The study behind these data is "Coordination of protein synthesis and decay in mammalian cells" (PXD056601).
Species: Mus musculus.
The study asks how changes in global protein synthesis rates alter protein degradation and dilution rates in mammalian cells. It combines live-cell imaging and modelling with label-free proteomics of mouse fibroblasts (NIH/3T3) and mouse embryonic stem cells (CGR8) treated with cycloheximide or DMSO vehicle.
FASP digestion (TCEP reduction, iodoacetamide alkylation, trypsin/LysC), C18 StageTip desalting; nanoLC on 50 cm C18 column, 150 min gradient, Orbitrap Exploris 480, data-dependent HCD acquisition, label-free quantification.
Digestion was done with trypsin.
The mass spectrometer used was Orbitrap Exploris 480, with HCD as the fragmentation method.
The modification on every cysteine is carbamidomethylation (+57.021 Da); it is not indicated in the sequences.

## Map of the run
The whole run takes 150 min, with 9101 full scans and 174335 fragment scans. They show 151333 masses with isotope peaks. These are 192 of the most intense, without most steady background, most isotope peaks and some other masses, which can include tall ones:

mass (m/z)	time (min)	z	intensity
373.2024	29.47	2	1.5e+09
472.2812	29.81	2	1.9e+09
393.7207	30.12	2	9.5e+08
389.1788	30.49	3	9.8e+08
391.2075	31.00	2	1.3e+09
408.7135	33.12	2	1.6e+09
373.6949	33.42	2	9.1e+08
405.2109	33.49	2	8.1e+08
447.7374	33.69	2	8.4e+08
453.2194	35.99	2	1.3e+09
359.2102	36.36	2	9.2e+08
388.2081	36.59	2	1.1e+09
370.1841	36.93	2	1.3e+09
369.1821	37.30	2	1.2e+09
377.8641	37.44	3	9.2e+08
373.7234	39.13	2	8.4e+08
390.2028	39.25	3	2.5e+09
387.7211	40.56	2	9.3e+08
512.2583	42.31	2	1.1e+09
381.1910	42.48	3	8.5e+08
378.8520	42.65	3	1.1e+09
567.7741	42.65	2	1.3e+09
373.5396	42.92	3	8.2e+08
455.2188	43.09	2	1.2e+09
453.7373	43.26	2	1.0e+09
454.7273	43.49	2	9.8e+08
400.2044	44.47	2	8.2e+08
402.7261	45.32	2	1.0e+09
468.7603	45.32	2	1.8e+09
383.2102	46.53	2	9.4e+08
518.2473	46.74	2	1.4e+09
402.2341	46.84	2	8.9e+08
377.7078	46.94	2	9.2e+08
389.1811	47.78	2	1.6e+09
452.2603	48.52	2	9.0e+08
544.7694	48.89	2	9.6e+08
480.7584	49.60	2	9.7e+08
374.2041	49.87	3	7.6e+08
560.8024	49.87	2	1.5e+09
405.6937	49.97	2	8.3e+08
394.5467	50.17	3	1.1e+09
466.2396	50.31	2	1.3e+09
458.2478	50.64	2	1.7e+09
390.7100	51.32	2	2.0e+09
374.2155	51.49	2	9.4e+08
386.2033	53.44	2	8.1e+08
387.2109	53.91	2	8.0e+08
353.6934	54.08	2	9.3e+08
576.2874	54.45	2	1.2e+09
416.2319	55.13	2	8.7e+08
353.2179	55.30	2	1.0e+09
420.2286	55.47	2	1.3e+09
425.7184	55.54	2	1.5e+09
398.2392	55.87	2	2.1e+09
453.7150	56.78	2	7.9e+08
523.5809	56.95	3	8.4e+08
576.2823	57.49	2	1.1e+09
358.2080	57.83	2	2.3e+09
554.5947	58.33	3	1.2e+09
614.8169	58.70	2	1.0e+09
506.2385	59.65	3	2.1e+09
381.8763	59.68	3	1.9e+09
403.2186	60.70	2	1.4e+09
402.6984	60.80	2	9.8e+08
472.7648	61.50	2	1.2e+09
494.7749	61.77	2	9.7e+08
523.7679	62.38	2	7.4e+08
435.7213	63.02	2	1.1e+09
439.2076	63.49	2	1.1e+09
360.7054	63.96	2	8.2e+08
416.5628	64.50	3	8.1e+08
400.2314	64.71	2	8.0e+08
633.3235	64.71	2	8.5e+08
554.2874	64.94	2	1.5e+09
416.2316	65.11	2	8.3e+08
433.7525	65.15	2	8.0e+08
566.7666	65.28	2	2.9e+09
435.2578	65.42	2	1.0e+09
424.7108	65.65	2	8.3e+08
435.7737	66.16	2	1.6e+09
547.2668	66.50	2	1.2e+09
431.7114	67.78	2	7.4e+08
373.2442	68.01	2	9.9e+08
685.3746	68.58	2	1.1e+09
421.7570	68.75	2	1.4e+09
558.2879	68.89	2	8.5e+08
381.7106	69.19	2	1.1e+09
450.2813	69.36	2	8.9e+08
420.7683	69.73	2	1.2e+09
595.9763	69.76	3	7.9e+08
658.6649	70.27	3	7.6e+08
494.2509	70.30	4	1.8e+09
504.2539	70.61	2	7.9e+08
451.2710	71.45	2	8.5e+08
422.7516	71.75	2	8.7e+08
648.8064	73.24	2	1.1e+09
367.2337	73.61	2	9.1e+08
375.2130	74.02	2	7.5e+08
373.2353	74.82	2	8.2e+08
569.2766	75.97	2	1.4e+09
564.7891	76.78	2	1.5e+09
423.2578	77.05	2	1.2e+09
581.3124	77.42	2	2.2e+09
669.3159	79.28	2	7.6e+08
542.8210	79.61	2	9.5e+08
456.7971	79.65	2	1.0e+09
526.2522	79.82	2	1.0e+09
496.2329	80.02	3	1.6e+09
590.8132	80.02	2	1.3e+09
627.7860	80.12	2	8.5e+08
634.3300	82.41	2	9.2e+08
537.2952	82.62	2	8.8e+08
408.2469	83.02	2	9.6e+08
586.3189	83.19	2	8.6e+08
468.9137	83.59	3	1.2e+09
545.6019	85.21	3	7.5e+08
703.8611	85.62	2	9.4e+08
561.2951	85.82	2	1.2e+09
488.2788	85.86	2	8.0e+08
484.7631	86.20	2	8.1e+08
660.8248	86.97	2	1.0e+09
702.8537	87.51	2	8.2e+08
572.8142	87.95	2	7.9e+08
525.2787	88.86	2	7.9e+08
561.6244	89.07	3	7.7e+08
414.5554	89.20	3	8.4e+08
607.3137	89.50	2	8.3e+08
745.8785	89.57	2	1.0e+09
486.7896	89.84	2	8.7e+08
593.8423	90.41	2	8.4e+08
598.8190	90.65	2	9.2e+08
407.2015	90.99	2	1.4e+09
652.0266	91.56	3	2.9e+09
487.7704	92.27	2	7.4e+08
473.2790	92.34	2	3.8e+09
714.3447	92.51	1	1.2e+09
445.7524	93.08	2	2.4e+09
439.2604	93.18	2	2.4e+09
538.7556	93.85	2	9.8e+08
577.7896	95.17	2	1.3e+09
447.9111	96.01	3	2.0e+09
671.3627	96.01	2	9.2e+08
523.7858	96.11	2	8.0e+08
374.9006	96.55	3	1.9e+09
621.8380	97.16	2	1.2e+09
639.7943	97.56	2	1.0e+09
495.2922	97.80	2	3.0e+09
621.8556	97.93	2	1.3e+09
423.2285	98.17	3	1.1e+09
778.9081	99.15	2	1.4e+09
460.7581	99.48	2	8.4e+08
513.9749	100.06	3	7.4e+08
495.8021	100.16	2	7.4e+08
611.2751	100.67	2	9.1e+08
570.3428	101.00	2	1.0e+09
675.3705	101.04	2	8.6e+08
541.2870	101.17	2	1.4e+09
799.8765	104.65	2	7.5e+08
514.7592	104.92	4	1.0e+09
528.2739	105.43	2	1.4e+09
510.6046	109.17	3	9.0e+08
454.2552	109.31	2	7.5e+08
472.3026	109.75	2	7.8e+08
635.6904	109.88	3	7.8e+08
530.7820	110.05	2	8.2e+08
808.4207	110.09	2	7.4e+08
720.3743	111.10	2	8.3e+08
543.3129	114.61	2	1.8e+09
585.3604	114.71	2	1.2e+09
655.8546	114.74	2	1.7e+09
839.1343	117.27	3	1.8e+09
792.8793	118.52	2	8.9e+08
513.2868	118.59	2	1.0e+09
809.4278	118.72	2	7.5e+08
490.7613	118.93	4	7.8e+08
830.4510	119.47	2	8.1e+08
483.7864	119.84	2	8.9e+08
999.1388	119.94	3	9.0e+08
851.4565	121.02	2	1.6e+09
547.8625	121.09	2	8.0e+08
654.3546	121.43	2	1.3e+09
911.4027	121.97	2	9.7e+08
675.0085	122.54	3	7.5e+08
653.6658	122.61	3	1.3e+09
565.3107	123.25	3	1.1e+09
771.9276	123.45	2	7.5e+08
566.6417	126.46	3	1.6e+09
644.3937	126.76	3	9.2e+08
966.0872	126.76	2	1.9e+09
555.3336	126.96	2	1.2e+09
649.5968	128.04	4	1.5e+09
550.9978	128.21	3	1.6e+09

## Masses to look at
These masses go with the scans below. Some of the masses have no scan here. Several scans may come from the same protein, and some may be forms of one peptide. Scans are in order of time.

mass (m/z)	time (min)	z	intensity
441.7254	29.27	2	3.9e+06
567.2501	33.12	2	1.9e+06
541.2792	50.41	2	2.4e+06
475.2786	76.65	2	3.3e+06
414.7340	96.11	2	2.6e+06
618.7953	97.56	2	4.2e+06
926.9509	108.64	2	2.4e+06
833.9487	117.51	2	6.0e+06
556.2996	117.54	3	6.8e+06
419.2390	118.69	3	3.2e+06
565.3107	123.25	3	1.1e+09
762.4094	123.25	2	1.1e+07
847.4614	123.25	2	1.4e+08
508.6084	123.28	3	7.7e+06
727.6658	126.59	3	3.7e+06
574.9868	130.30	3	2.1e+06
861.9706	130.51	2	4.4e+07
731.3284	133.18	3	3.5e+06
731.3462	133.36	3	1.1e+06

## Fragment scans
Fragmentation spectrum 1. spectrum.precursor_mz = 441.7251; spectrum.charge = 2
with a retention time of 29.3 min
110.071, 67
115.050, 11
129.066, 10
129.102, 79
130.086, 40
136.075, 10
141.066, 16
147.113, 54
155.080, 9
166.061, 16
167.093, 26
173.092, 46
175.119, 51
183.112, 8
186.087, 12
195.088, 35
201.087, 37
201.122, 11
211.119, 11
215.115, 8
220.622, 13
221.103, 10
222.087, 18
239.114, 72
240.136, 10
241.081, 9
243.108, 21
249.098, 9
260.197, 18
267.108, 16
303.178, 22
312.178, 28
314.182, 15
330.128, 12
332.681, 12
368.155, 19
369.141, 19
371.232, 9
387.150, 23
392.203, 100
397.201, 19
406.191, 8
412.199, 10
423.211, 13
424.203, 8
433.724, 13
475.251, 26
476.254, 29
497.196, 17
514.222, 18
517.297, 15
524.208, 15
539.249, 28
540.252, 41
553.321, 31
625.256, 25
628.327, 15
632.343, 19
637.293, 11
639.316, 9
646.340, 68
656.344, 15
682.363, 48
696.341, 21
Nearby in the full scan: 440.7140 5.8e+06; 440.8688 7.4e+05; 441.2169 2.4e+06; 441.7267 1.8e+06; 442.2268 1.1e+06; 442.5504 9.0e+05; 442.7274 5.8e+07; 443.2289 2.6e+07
What each peak is: 175.119: y1 +R | 303.178: y2 +Q | 553.321: y4 +LH | 682.363: y5 +E | 201.087: b2 +AE | 330.128: b3 +E | 423.211: y3-NH3 | 332.681: y5-H2O++ | 397.201: y6-H2O++ | 173.092: a2 | 110.071: imm. H
Candidates, best first:
1. AEELHQR (prob. 0.95)

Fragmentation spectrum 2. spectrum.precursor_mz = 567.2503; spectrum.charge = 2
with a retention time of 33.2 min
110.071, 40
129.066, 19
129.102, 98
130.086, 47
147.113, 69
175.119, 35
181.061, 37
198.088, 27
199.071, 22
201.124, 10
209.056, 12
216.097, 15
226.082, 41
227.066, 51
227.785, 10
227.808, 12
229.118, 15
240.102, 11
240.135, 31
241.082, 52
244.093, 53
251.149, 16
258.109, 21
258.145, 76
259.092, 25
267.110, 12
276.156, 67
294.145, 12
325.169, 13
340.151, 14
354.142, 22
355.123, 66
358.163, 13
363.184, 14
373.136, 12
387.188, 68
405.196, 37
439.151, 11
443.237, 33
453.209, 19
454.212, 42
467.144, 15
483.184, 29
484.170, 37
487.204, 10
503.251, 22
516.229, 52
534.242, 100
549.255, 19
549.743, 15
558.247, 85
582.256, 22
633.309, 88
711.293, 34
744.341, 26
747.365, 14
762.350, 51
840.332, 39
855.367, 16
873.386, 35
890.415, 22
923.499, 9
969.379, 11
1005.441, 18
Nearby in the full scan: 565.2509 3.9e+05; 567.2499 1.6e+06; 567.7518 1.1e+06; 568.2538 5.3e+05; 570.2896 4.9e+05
What each peak is: 147.113: y1 +K | 276.156: y2 +E | 405.196: y3 +E | 534.242: y4 +E | 633.309: y5 +V | 762.350: y6 +E | 890.415: y7 +Q | 1005.441: y8 +D | 244.093: b2 +QD | 129.102: y1-H2O | 130.086: y1-NH3 | 258.145: y2-H2O | 387.188: y3-H2O | 516.229: y4-H2O | 744.341: y6-H2O | 873.386: y7-NH3 | 226.082: b2-H2O | 227.066: b2-NH3 | 354.142: b3-H2O | 355.123: b3-NH3 | 483.184: b4-H2O | 484.170: b4-NH3 | 582.256: b5-H2O | 711.293: b6-H2O | 840.332: b7-H2O | 969.379: b8-H2O | 216.097: a2 | 558.247: prec-H2O++ | 201.124: internal-EV-CO | 229.118: internal-EV | 241.082: internal-EE-H2O | 258.109: internal-QE | 259.092: internal-EE | 340.151: internal-EVE-H2O | 358.163: internal-EVE | 373.136: internal-DQE | 487.204: internal-EVEE
Candidates, best first:
1. QDQEVEEEK (prob. 0.99)

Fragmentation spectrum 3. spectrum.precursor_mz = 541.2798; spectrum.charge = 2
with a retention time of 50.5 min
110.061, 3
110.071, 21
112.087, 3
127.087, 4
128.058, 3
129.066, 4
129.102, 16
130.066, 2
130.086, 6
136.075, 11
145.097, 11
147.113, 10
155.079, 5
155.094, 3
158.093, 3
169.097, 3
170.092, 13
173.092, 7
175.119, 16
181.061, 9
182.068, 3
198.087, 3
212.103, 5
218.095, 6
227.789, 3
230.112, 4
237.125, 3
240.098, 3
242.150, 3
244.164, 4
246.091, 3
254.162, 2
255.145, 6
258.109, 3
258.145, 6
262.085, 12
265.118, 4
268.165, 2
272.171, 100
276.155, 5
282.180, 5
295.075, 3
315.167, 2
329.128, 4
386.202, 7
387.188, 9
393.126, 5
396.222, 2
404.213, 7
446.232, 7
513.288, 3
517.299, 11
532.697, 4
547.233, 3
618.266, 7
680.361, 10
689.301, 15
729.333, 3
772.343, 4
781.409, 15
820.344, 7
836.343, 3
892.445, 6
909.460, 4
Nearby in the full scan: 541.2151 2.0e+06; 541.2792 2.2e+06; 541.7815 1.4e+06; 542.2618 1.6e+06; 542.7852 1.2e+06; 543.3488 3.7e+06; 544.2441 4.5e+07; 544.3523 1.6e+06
What each peak is: 147.113: y1 +K | 276.155: y2 +E | 404.213: y3 +Q | 517.299: y4 +L | 680.361: y5 +Y | 781.409: y6 +T | 909.460: y7 +Q | 173.092: b2 +AT | 129.102: y1-H2O | 130.086: y1-NH3 | 258.145: y2-H2O | 386.202: y3-H2O | 387.188: y3-NH3 | 892.445: y7-NH3 | 446.232: y7-H2O++ | 155.079: b2-H2O | 145.097: a2 | 136.075: imm. Y
Candidates, best first:
1. ATQTYLQEK (prob. 0.99)
Another precursor seems to contribute: NM(ox)MAACDPR, 2+, precursor 541.21. Ions: 175.119: y1 | 262.085: b2 | 272.171: y2 | 393.126: b3 | 547.233: y4 | 618.266: y5 | 689.301: y6 | 820.344: y7

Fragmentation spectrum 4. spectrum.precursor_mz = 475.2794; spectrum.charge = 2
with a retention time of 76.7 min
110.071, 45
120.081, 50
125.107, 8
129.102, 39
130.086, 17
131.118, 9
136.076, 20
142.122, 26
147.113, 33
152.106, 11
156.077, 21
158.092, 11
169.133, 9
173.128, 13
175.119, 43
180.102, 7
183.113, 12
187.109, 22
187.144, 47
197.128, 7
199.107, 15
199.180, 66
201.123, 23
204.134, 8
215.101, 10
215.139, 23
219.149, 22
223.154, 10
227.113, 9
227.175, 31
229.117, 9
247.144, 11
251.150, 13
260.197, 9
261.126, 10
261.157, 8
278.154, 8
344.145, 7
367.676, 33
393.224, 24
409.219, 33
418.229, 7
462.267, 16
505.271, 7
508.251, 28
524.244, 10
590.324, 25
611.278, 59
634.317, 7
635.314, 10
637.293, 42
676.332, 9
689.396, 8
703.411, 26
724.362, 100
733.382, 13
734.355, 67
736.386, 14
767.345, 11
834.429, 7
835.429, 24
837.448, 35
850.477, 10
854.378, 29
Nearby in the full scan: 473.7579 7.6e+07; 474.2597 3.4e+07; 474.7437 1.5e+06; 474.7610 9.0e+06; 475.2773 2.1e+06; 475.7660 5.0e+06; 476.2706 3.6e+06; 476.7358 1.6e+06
What each peak is: 175.119: y1 +R | 462.267: y4 +VTS | 590.324: y5 +Q | 703.411: y6 +L | 850.477: y7 +F | 247.144: b2 +VF | 158.092: y1-NH3 | 219.149: a2 | 120.081: imm. F
Candidates, best first:
1. VFLQVTSR (prob. 0.90)

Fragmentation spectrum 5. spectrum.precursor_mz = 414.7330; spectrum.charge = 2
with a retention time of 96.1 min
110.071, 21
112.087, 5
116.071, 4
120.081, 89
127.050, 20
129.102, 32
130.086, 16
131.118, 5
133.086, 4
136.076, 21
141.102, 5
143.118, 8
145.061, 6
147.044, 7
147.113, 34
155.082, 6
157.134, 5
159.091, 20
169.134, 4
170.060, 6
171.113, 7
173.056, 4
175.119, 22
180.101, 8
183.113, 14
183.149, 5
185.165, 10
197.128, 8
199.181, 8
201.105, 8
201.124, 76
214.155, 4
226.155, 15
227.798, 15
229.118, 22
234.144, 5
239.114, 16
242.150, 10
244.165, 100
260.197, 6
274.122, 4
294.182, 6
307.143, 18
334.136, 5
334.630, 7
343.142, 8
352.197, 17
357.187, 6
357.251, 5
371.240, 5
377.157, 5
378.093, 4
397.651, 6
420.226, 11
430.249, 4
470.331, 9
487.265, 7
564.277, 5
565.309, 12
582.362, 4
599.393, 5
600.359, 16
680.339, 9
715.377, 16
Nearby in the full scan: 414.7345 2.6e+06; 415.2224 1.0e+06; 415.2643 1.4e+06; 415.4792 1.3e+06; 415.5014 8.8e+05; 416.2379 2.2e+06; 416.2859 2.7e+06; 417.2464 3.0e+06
What each peak is: 147.113: y1 +K | 244.165: y2 +P | 430.249: y3 +W | 487.265: y4 +G | 600.359: y5 +L | 715.377: y6 +D | 229.118: b2 +LD | 129.102: y1-H2O | 130.086: y1-NH3 | 226.155: y2-H2O | 201.124: a2 | 159.091: imm. W
Candidates, best first:
1. LDLGWPK (prob. 0.99)

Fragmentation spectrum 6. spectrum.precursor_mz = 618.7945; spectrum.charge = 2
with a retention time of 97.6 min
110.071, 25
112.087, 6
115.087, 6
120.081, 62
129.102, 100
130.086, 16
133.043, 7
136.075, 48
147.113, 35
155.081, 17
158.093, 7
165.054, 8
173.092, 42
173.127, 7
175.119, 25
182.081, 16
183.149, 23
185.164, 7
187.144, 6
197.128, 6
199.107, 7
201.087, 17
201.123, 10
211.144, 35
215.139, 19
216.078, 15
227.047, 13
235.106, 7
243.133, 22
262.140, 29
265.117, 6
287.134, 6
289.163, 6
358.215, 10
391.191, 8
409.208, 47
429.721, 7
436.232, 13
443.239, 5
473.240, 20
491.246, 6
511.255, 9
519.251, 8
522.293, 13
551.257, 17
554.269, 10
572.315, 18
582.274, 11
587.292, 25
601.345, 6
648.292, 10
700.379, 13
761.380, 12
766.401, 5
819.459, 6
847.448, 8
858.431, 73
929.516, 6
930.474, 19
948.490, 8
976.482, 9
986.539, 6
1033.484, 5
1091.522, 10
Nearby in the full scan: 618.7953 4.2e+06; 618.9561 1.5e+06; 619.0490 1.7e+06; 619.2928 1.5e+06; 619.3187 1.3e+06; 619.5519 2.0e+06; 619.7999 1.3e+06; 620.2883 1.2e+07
What each peak is: -
Candidates, best first: none found

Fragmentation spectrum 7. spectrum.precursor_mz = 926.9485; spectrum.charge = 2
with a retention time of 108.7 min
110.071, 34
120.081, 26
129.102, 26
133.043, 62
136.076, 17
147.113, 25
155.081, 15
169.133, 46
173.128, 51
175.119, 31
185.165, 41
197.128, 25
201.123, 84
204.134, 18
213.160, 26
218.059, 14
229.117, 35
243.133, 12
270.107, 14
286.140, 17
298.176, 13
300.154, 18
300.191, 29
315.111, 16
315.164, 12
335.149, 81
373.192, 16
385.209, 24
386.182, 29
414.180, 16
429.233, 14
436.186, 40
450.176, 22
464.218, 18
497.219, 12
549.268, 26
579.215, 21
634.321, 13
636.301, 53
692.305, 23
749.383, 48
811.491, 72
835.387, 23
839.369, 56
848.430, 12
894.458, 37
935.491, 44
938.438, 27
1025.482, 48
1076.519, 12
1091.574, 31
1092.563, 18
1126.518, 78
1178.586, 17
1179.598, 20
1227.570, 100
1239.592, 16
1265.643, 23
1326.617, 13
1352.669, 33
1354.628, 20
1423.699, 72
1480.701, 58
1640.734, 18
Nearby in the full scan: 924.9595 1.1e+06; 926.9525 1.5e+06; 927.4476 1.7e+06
What each peak is: 175.119: y1 +R | 335.149: y2 +C | 450.176: y3 +D | 579.215: y4 +E | 692.305: y5 +L | 839.369: y6 +F | 938.438: y7 +V | 1025.482: y8 +S | 1126.518: y9 +T | 1227.570: y10 +T | 1326.617: y11 +V | 1423.699: y12 +P | 1480.701: y13 +G | 1640.734: y14 +C | 213.160: b2 +VL | 373.192: b3 +C | 185.165: a2 | 298.176: internal-PVT | 315.111: internal-CGP | 414.180: internal-CGPV | 120.081: imm. F | 133.043: imm. C(cam)
Candidates, best first:
1. VLCGPVTTSVFLEDCR (prob. 0.99)
Another precursor seems to contribute: SLVEASSSGVSVLSLCEK, 2+, precursor 926.47. Ions: 147.113: y1 | 201.123: b2 | 300.191: b3 | 429.233: b4 | 436.186: y3 | 549.268: y4 | 636.301: y5 | 749.383: y6 | 935.491: y8 | 1091.574: y10 | 1265.643: y12 | 1352.669: y13

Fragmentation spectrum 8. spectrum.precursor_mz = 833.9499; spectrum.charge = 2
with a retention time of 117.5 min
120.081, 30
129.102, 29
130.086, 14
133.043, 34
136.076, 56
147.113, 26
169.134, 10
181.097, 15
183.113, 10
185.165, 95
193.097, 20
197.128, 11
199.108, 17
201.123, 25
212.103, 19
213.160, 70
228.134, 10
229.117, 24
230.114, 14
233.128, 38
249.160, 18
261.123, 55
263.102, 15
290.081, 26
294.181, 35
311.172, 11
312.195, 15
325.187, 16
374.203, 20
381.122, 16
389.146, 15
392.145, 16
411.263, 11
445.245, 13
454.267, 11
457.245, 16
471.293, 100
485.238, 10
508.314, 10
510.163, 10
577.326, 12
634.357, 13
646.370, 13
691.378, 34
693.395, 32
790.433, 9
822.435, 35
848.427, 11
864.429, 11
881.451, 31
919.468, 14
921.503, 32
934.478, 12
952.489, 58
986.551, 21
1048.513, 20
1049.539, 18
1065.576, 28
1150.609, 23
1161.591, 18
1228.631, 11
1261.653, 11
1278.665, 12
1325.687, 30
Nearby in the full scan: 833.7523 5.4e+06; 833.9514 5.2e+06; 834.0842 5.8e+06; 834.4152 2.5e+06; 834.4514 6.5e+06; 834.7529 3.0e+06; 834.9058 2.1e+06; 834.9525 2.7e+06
What each peak is: 147.113: y1 +K | 471.293: y4 +PNL | 634.357: y5 +Y | 691.378: y6 +G | 881.451: y7 +W(kyn) | 952.489: y8 +A | 1065.576: y9 +I | 1228.631: y10 +Y | 1325.687: y11 +P | 213.160: b2 +IV | 129.102: y1-H2O | 130.086: y1-NH3 | 454.267: y4-NH3 | 864.429: y7-NH3 | 185.165: a2 | 325.187: internal-PNL | 445.245: internal-PYIA | 136.076: imm. Y
Candidates, best first:
1. IVEPYIAW(kyn)GYPNLK (prob. 0.90)

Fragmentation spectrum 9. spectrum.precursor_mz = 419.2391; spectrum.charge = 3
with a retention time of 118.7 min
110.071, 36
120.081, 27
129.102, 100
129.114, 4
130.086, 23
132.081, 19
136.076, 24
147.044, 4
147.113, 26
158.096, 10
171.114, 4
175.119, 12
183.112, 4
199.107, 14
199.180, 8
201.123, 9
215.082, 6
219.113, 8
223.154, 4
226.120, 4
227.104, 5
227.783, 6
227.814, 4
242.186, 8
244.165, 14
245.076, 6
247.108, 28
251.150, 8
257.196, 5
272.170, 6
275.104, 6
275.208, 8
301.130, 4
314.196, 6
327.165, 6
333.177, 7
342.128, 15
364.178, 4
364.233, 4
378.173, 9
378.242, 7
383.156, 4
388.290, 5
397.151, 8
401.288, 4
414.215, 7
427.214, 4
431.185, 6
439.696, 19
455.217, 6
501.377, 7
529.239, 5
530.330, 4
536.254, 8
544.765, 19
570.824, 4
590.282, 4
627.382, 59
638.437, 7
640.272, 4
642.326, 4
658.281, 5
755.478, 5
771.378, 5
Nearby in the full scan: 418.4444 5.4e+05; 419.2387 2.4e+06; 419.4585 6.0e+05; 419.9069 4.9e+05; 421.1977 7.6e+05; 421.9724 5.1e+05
What each peak is: 147.113: y1 +K | 275.208: y2 +K | 388.290: y3 +I | 501.377: y4 +L | 638.437: y5 +H | 227.104: b2 +PE | 342.128: b3 +D | 455.217: b4 +L | 378.173: b6++ +YH | 129.102: y1-H2O | 130.086: y1-NH3 | 257.196: y2-H2O | 570.824: y9-H2O++ | 199.107: a2 | 364.233: internal-HLI | 414.215: internal-LYH | 529.239: internal-DLYH | 110.071: imm. H | 136.076: imm. Y
Candidates, best first:
1. PEDLYHLIKK (prob. 0.99)

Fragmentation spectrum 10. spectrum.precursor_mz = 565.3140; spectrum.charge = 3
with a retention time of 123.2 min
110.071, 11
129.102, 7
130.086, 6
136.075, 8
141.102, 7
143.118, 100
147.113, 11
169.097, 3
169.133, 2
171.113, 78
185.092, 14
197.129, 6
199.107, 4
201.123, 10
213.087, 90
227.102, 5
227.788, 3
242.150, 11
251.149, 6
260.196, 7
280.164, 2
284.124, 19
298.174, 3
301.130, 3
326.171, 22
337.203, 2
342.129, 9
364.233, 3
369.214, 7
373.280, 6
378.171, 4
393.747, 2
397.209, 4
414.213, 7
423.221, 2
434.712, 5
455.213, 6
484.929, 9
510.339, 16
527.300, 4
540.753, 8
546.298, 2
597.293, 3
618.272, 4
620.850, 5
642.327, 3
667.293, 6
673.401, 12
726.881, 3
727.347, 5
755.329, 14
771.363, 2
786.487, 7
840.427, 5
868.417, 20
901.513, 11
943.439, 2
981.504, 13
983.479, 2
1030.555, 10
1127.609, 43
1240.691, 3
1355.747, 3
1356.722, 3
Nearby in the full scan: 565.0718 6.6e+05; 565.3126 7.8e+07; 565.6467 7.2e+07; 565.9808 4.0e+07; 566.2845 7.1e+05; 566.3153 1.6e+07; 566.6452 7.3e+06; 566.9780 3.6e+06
What each peak is: 147.113: y1 +K | 260.196: y2 +I | 373.280: y3 +L | 510.339: y4 +H | 673.401: y5 +Y | 337.203: y5++ | 786.487: y6 +L | 393.747: y6++ | 901.513: y7 +D | 1030.555: y8 +E | 1127.609: y9 +P | 1240.691: y10 +L | 620.850: y10++ | 484.929: y12+++ +PD | 171.113: b2 +GL | 242.150: b3 +A | 129.102: y1-H2O | 130.086: y1-NH3 | 143.118: a2 | 141.102: internal-AP-CO | 169.097: internal-AP | 185.092: internal-PD-CO | 199.107: internal-PE-CO | 213.087: internal-PD | 227.102: internal-PE | 251.149: internal-HL | 284.124: internal-APD | 301.130: internal-YH | 326.171: internal-PDL | 342.129: internal-PED | 364.233: internal-HLI | 397.209: internal-LAPD | 414.213: internal-LYH | 423.221: internal-PDLP | 455.213: internal-DLPE | 527.300: internal-LYHL | 618.272: internal-PEDLY | 667.293: internal-PDLPED | 110.071: imm. H | 136.075: imm. Y
Candidates, best first:
1. GLAPDLPEDLYHLIK (prob. 0.90)

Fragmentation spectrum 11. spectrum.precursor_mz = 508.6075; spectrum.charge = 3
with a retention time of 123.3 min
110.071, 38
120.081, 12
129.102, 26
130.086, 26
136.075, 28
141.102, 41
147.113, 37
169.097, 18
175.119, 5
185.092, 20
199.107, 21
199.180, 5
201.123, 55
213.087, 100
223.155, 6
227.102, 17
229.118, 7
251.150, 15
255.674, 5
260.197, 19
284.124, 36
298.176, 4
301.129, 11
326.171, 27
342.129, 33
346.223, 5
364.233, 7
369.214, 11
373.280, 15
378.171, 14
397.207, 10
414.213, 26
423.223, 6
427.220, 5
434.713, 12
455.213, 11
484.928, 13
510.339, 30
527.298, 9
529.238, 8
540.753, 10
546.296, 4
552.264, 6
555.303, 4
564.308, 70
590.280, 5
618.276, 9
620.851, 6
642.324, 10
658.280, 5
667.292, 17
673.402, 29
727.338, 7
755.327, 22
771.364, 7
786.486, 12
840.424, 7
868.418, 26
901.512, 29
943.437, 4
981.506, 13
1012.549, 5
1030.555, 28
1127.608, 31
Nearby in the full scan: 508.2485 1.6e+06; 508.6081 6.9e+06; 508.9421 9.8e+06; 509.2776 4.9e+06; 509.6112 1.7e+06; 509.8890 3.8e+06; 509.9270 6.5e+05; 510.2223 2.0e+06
Relative to scan 10, this peptide measures about 170.12 Da lighter. Shared peaks include scan 10's y4, y5, y6, y7, y8, y9, y10++ and y12+++.
What each peak is: 147.113: y1 +K | 260.197: y2 +I | 373.280: y3 +L | 510.339: y4 +H | 255.674: y4++ | 673.402: y5 +Y | 786.486: y6 +L | 901.512: y7 +D | 1030.555: y8 +E | 1127.608: y9 +P | 564.308: y9++ | 620.851: y10++ +L | 484.928: y12+++ +PD | 169.097: b2 +AP | 284.124: b3 +D | 397.207: b4 +L | 129.102: y1-H2O | 130.086: y1-NH3 | 1012.549: y8-H2O | 555.303: y9-H2O++ | 141.102: a2 | 369.214: a4 | 185.092: internal-PD-CO | 199.107: internal-PE-CO | 201.123: internal-DL-CO | 213.087: internal-PD | 223.155: internal-HL-CO | 227.102: internal-PE | 229.118: internal-DL | 251.150: internal-HL | 301.129: internal-YH | 326.171: internal-PDL | 342.129: internal-PED | 364.233: internal-HLI | 414.213: internal-LYH | 423.223: internal-PDLP | 455.213: internal-DLPE | 527.298: internal-LYHL | 529.238: internal-DLYH | 552.264: internal-PDLPE | 618.276: internal-PEDLY | 667.292: internal-PDLPED | 110.071: imm. H | 136.075: imm. Y
Candidates, best first:
1. APDLPEDLYHLIK (prob. 0.99)

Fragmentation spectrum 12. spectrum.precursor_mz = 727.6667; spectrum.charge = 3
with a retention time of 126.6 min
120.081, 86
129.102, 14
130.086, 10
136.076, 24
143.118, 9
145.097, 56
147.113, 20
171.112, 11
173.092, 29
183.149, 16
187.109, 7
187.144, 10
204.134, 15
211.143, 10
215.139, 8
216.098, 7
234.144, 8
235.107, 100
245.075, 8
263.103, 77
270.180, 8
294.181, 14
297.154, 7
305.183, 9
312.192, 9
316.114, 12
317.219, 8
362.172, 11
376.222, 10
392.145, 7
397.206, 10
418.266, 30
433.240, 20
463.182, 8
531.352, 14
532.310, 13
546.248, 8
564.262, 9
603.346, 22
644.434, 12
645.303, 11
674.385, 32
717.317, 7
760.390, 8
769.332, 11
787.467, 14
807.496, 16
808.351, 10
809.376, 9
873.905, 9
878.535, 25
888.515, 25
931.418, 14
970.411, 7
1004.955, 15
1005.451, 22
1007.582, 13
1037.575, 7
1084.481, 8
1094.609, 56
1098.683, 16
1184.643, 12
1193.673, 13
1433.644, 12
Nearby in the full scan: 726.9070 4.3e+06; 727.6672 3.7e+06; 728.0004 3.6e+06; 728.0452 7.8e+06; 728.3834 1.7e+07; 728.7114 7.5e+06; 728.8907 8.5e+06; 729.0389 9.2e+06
What each peak is: 147.113: y1 +K | 397.206: y3 +SY | 769.332: y6 +NEE | 1433.644: y12 | 717.317: y12++ | 809.376: y14++ +AI | 873.905: y15++ +E | 931.418: y16++ +D | 1004.955: y17++ +F | 173.092: b2 +TA | 129.102: y1-H2O | 130.086: y1-NH3 | 145.097: a2 | 316.114: internal-DEA | 392.145: internal-FDE | 463.182: internal-AFDE | 120.081: imm. F | 136.076: imm. Y | 1005.451: y17++ isotope
Candidates, best first:
1. TAFDEAIAELDTLNEESYK plus a sodium ion in place of a proton (+21.982 Da), site not determined (prob. 0.40)
2. something unlisted (prob. 0.60)

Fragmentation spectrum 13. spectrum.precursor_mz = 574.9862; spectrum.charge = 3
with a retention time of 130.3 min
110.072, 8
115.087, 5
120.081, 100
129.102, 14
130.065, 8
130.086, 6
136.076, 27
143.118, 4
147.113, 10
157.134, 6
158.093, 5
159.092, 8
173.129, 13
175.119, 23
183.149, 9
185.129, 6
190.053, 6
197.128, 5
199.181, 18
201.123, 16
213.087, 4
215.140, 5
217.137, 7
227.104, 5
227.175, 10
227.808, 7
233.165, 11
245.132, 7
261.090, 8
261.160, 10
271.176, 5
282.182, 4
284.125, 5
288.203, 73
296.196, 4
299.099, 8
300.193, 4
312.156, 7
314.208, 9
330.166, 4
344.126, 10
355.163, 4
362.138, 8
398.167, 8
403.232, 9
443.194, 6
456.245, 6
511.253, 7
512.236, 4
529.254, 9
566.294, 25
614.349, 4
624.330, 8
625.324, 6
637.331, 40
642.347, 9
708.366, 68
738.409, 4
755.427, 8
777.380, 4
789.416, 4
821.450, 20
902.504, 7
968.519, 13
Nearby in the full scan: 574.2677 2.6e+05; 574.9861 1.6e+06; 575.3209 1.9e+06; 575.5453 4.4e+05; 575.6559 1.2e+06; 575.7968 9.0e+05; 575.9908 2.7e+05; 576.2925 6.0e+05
What each peak is: 175.119: y1 +R | 288.203: y2 +L | 403.232: y3 +D | 566.294: y4 +Y | 637.331: y5 +A | 708.366: y6 +A | 821.450: y7 +L | 968.519: y8 +F | 227.175: b2 +LL | 456.245: b4 +ND | 642.347: b6 +SV | 755.427: b7 +L | 902.504: b8 +F | 158.093: y1-NH3 | 271.176: y2-NH3 | 624.330: b6-H2O | 625.324: b6-NH3 | 738.409: b7-NH3 | 199.181: a2 | 614.349: a6 | 157.134: internal-LA-CO | 185.129: internal-LA | 233.165: internal-LF-CO | 261.160: internal-LF | 282.182: internal-SVL-H2O | 300.193: internal-SVL | 120.081: imm. F | 136.076: imm. Y
Candidates, best first:
1. LLNDSVLFLAAYDLR (prob. 0.99)

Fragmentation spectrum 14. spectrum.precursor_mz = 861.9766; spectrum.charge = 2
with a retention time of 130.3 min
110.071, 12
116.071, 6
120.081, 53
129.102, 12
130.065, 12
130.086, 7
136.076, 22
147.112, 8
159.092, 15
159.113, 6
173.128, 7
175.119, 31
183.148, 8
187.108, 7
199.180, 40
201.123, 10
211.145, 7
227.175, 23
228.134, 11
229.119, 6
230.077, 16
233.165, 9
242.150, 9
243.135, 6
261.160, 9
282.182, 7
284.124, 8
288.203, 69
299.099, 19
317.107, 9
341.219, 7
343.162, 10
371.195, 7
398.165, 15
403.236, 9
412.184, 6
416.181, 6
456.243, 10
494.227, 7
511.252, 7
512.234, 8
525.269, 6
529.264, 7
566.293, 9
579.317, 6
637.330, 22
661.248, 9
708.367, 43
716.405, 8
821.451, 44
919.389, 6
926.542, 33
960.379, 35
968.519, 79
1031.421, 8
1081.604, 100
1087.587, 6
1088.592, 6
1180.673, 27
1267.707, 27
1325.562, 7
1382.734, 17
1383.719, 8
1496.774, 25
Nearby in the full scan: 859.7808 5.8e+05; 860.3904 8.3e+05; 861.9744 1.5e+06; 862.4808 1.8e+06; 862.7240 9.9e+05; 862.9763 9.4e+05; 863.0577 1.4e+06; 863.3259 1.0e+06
The same neutral mass as scan 13, at another charge and at about the same time. Recurring here: scan 13's b4, y1, y2, y4, y5, y6, y7 and y8.
What each peak is: 175.119: y1 +R | 288.203: y2 +L | 566.293: y4 +YD | 637.330: y5 +A | 708.367: y6 +A | 821.451: y7 +L | 968.519: y8 +F | 1081.604: y9 +L | 1180.673: y10 +V | 1267.707: y11 +S | 1382.734: y12 +D | 1496.774: y13 +N | 227.175: b2 +LL | 341.219: b3 +N | 456.243: b4 +D | 525.269: b5-H2O | 199.180: a2 | 159.113: internal-SV-CO | 187.108: internal-SV | 201.123: internal-DL-CO | 228.134: internal-LN | 229.119: internal-DL | 230.077: internal-ND | 233.165: internal-LF-CO | 261.160: internal-LF | 299.099: internal-NDS-H2O | 317.107: internal-NDS | 343.162: internal-LND | 403.236: internal-FLAA | 416.181: internal-NDSV | 120.081: imm. F | 136.076: imm. Y
Candidates, best first:
1. LLNDSVLFLAAYDLR (prob. 0.99)

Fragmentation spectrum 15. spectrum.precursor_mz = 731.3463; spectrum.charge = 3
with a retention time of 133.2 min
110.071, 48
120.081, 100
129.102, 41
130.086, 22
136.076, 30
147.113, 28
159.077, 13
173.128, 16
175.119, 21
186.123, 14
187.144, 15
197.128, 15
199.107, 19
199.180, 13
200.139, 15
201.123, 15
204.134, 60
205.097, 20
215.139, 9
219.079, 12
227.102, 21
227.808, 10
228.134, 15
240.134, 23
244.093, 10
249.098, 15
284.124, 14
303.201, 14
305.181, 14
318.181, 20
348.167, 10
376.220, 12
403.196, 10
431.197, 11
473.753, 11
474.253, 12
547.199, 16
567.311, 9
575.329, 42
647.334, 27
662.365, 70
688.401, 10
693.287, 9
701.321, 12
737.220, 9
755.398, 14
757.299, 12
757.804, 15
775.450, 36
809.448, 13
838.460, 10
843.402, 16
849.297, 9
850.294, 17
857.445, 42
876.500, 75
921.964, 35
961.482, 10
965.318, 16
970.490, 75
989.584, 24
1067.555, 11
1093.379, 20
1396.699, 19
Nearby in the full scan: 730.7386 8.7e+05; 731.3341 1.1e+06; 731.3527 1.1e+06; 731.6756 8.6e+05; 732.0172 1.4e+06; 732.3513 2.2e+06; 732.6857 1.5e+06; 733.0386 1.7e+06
What each peak is: 147.113: y1 +K | 204.134: y2 +G | 303.201: y3 +V | 567.311: y5 +YT | 473.753: y8++ +HEI | 205.097: b2 +FG | 318.181: b3 +I | 129.102: y1-H2O | 130.086: y1-NH3 | 186.123: y2-H2O | 110.071: imm. H | 120.081: imm. F | 136.076: imm. Y | 474.253: y8++ isotope
Candidates, best first:
1. FGIICM(ox)EDLIHEIYTVGK and a potassium ion in place of a proton (+37.956 Da), position not fixed by the fragments (prob. 0.40)
2. something unlisted (prob. 0.60)

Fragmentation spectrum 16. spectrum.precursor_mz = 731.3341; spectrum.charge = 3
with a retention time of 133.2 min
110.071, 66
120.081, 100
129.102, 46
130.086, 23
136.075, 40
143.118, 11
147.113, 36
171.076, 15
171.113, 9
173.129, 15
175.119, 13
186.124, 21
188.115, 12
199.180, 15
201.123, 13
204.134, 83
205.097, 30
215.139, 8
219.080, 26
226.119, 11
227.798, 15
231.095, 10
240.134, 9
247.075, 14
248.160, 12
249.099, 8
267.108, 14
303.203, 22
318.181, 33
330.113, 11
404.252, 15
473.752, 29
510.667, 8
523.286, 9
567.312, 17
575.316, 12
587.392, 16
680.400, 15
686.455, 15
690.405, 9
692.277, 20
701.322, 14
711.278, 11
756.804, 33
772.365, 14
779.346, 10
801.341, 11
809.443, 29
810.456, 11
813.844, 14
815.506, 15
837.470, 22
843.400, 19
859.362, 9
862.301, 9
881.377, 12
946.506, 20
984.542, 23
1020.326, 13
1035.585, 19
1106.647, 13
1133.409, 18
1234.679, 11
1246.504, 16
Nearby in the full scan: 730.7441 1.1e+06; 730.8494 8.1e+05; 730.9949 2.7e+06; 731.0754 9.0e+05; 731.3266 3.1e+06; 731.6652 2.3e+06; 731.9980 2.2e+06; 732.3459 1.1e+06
What each peak is: 147.113: y1 +K | 204.134: y2 +G | 303.203: y3 +V | 404.252: y4 +T | 567.312: y5 +Y | 680.400: y6 +I | 809.443: y7 +E | 946.506: y8 +H | 473.752: y8++ | 881.377: y14++ | 205.097: b2 +FG | 318.181: b3 +I | 1246.504: b10 | 756.804: b12++ +HE | 129.102: y1-H2O | 130.086: y1-NH3 | 186.124: y2-H2O | 143.118: internal-GI-CO | 171.113: internal-GI | 173.129: internal-TV-CO | 201.123: internal-TV | 249.099: internal-HE-H2O | 267.108: internal-HE | 110.071: imm. H | 120.081: imm. F | 136.075: imm. Y
Candidates, best first:
1. FGIICM(ox)EDLIHEIYTVGK plus a calcium ion in place of two protons (+37.947 Da), site not determined (prob. 0.90)

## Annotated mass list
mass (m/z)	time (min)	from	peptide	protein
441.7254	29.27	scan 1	AEELHQR	Tbcc
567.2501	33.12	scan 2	QDQEVEEEK	Tbcc
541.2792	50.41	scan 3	ATQTYLQEK	Ylpm1
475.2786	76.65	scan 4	VFLQVTSR	Tbcc
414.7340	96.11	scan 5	LDLGWPK	Nhlrc3
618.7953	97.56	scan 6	not assigned	-
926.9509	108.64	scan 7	VLCGPVTTSVFLEDCR	Tbcc
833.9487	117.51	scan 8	IVEPYIAW(kyn)GYPNLK	Rpl7
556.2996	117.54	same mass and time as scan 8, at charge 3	IVEPYIAW(kyn)GYPNLK	Rpl7
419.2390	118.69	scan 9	PEDLYHLIKK	Rps13
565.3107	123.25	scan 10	GLAPDLPEDLYHLIK	Rps13
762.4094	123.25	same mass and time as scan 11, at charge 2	APDLPEDLYHLIK	Rps13
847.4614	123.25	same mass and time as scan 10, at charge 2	GLAPDLPEDLYHLIK	Rps13
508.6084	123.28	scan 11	APDLPEDLYHLIK	Rps13
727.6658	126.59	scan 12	TAFDEAIAELDTLNEESYK plus a sodium ion in place of a proton (+21.982 Da), site not determined (only a guess)	Ywhab, if the peptide is right
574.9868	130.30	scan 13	LLNDSVLFLAAYDLR	Tbcc
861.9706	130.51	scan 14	LLNDSVLFLAAYDLR	Tbcc
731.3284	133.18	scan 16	FGIICM(ox)EDLIHEIYTVGK and a calcium ion in place of two protons (+37.947 Da), position not fixed by the fragments	Rpl7
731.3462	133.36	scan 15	FGIICM(ox)EDLIHEIYTVGK and a potassium ion in place of a proton (+37.956 Da), position not fixed by the fragments (only a guess)	Rpl7, if the peptide is right

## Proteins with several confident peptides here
- Scans 1, 2, 4, 7, 13 and 14: 5 peptides of Tubulin-specific chaperone C (Tbcc, Q8VCN9). These scans cover residues 47-55, 96-110, 193-199, 230-245 and 266-273 of its 341 residues.
- Scans 8 and 16: 2 peptides of Large ribosomal subunit protein uL30 (Rpl7, P14148). These scans cover residues 157-170 and 204-221 of its 270 residues. Scan 15 may belong here too.
- Scans 9, 10 and 11: 3 peptides of Small ribosomal subunit protein uS15 (Rps13, P62301). These scans cover residues 79-94 of its 151 residues.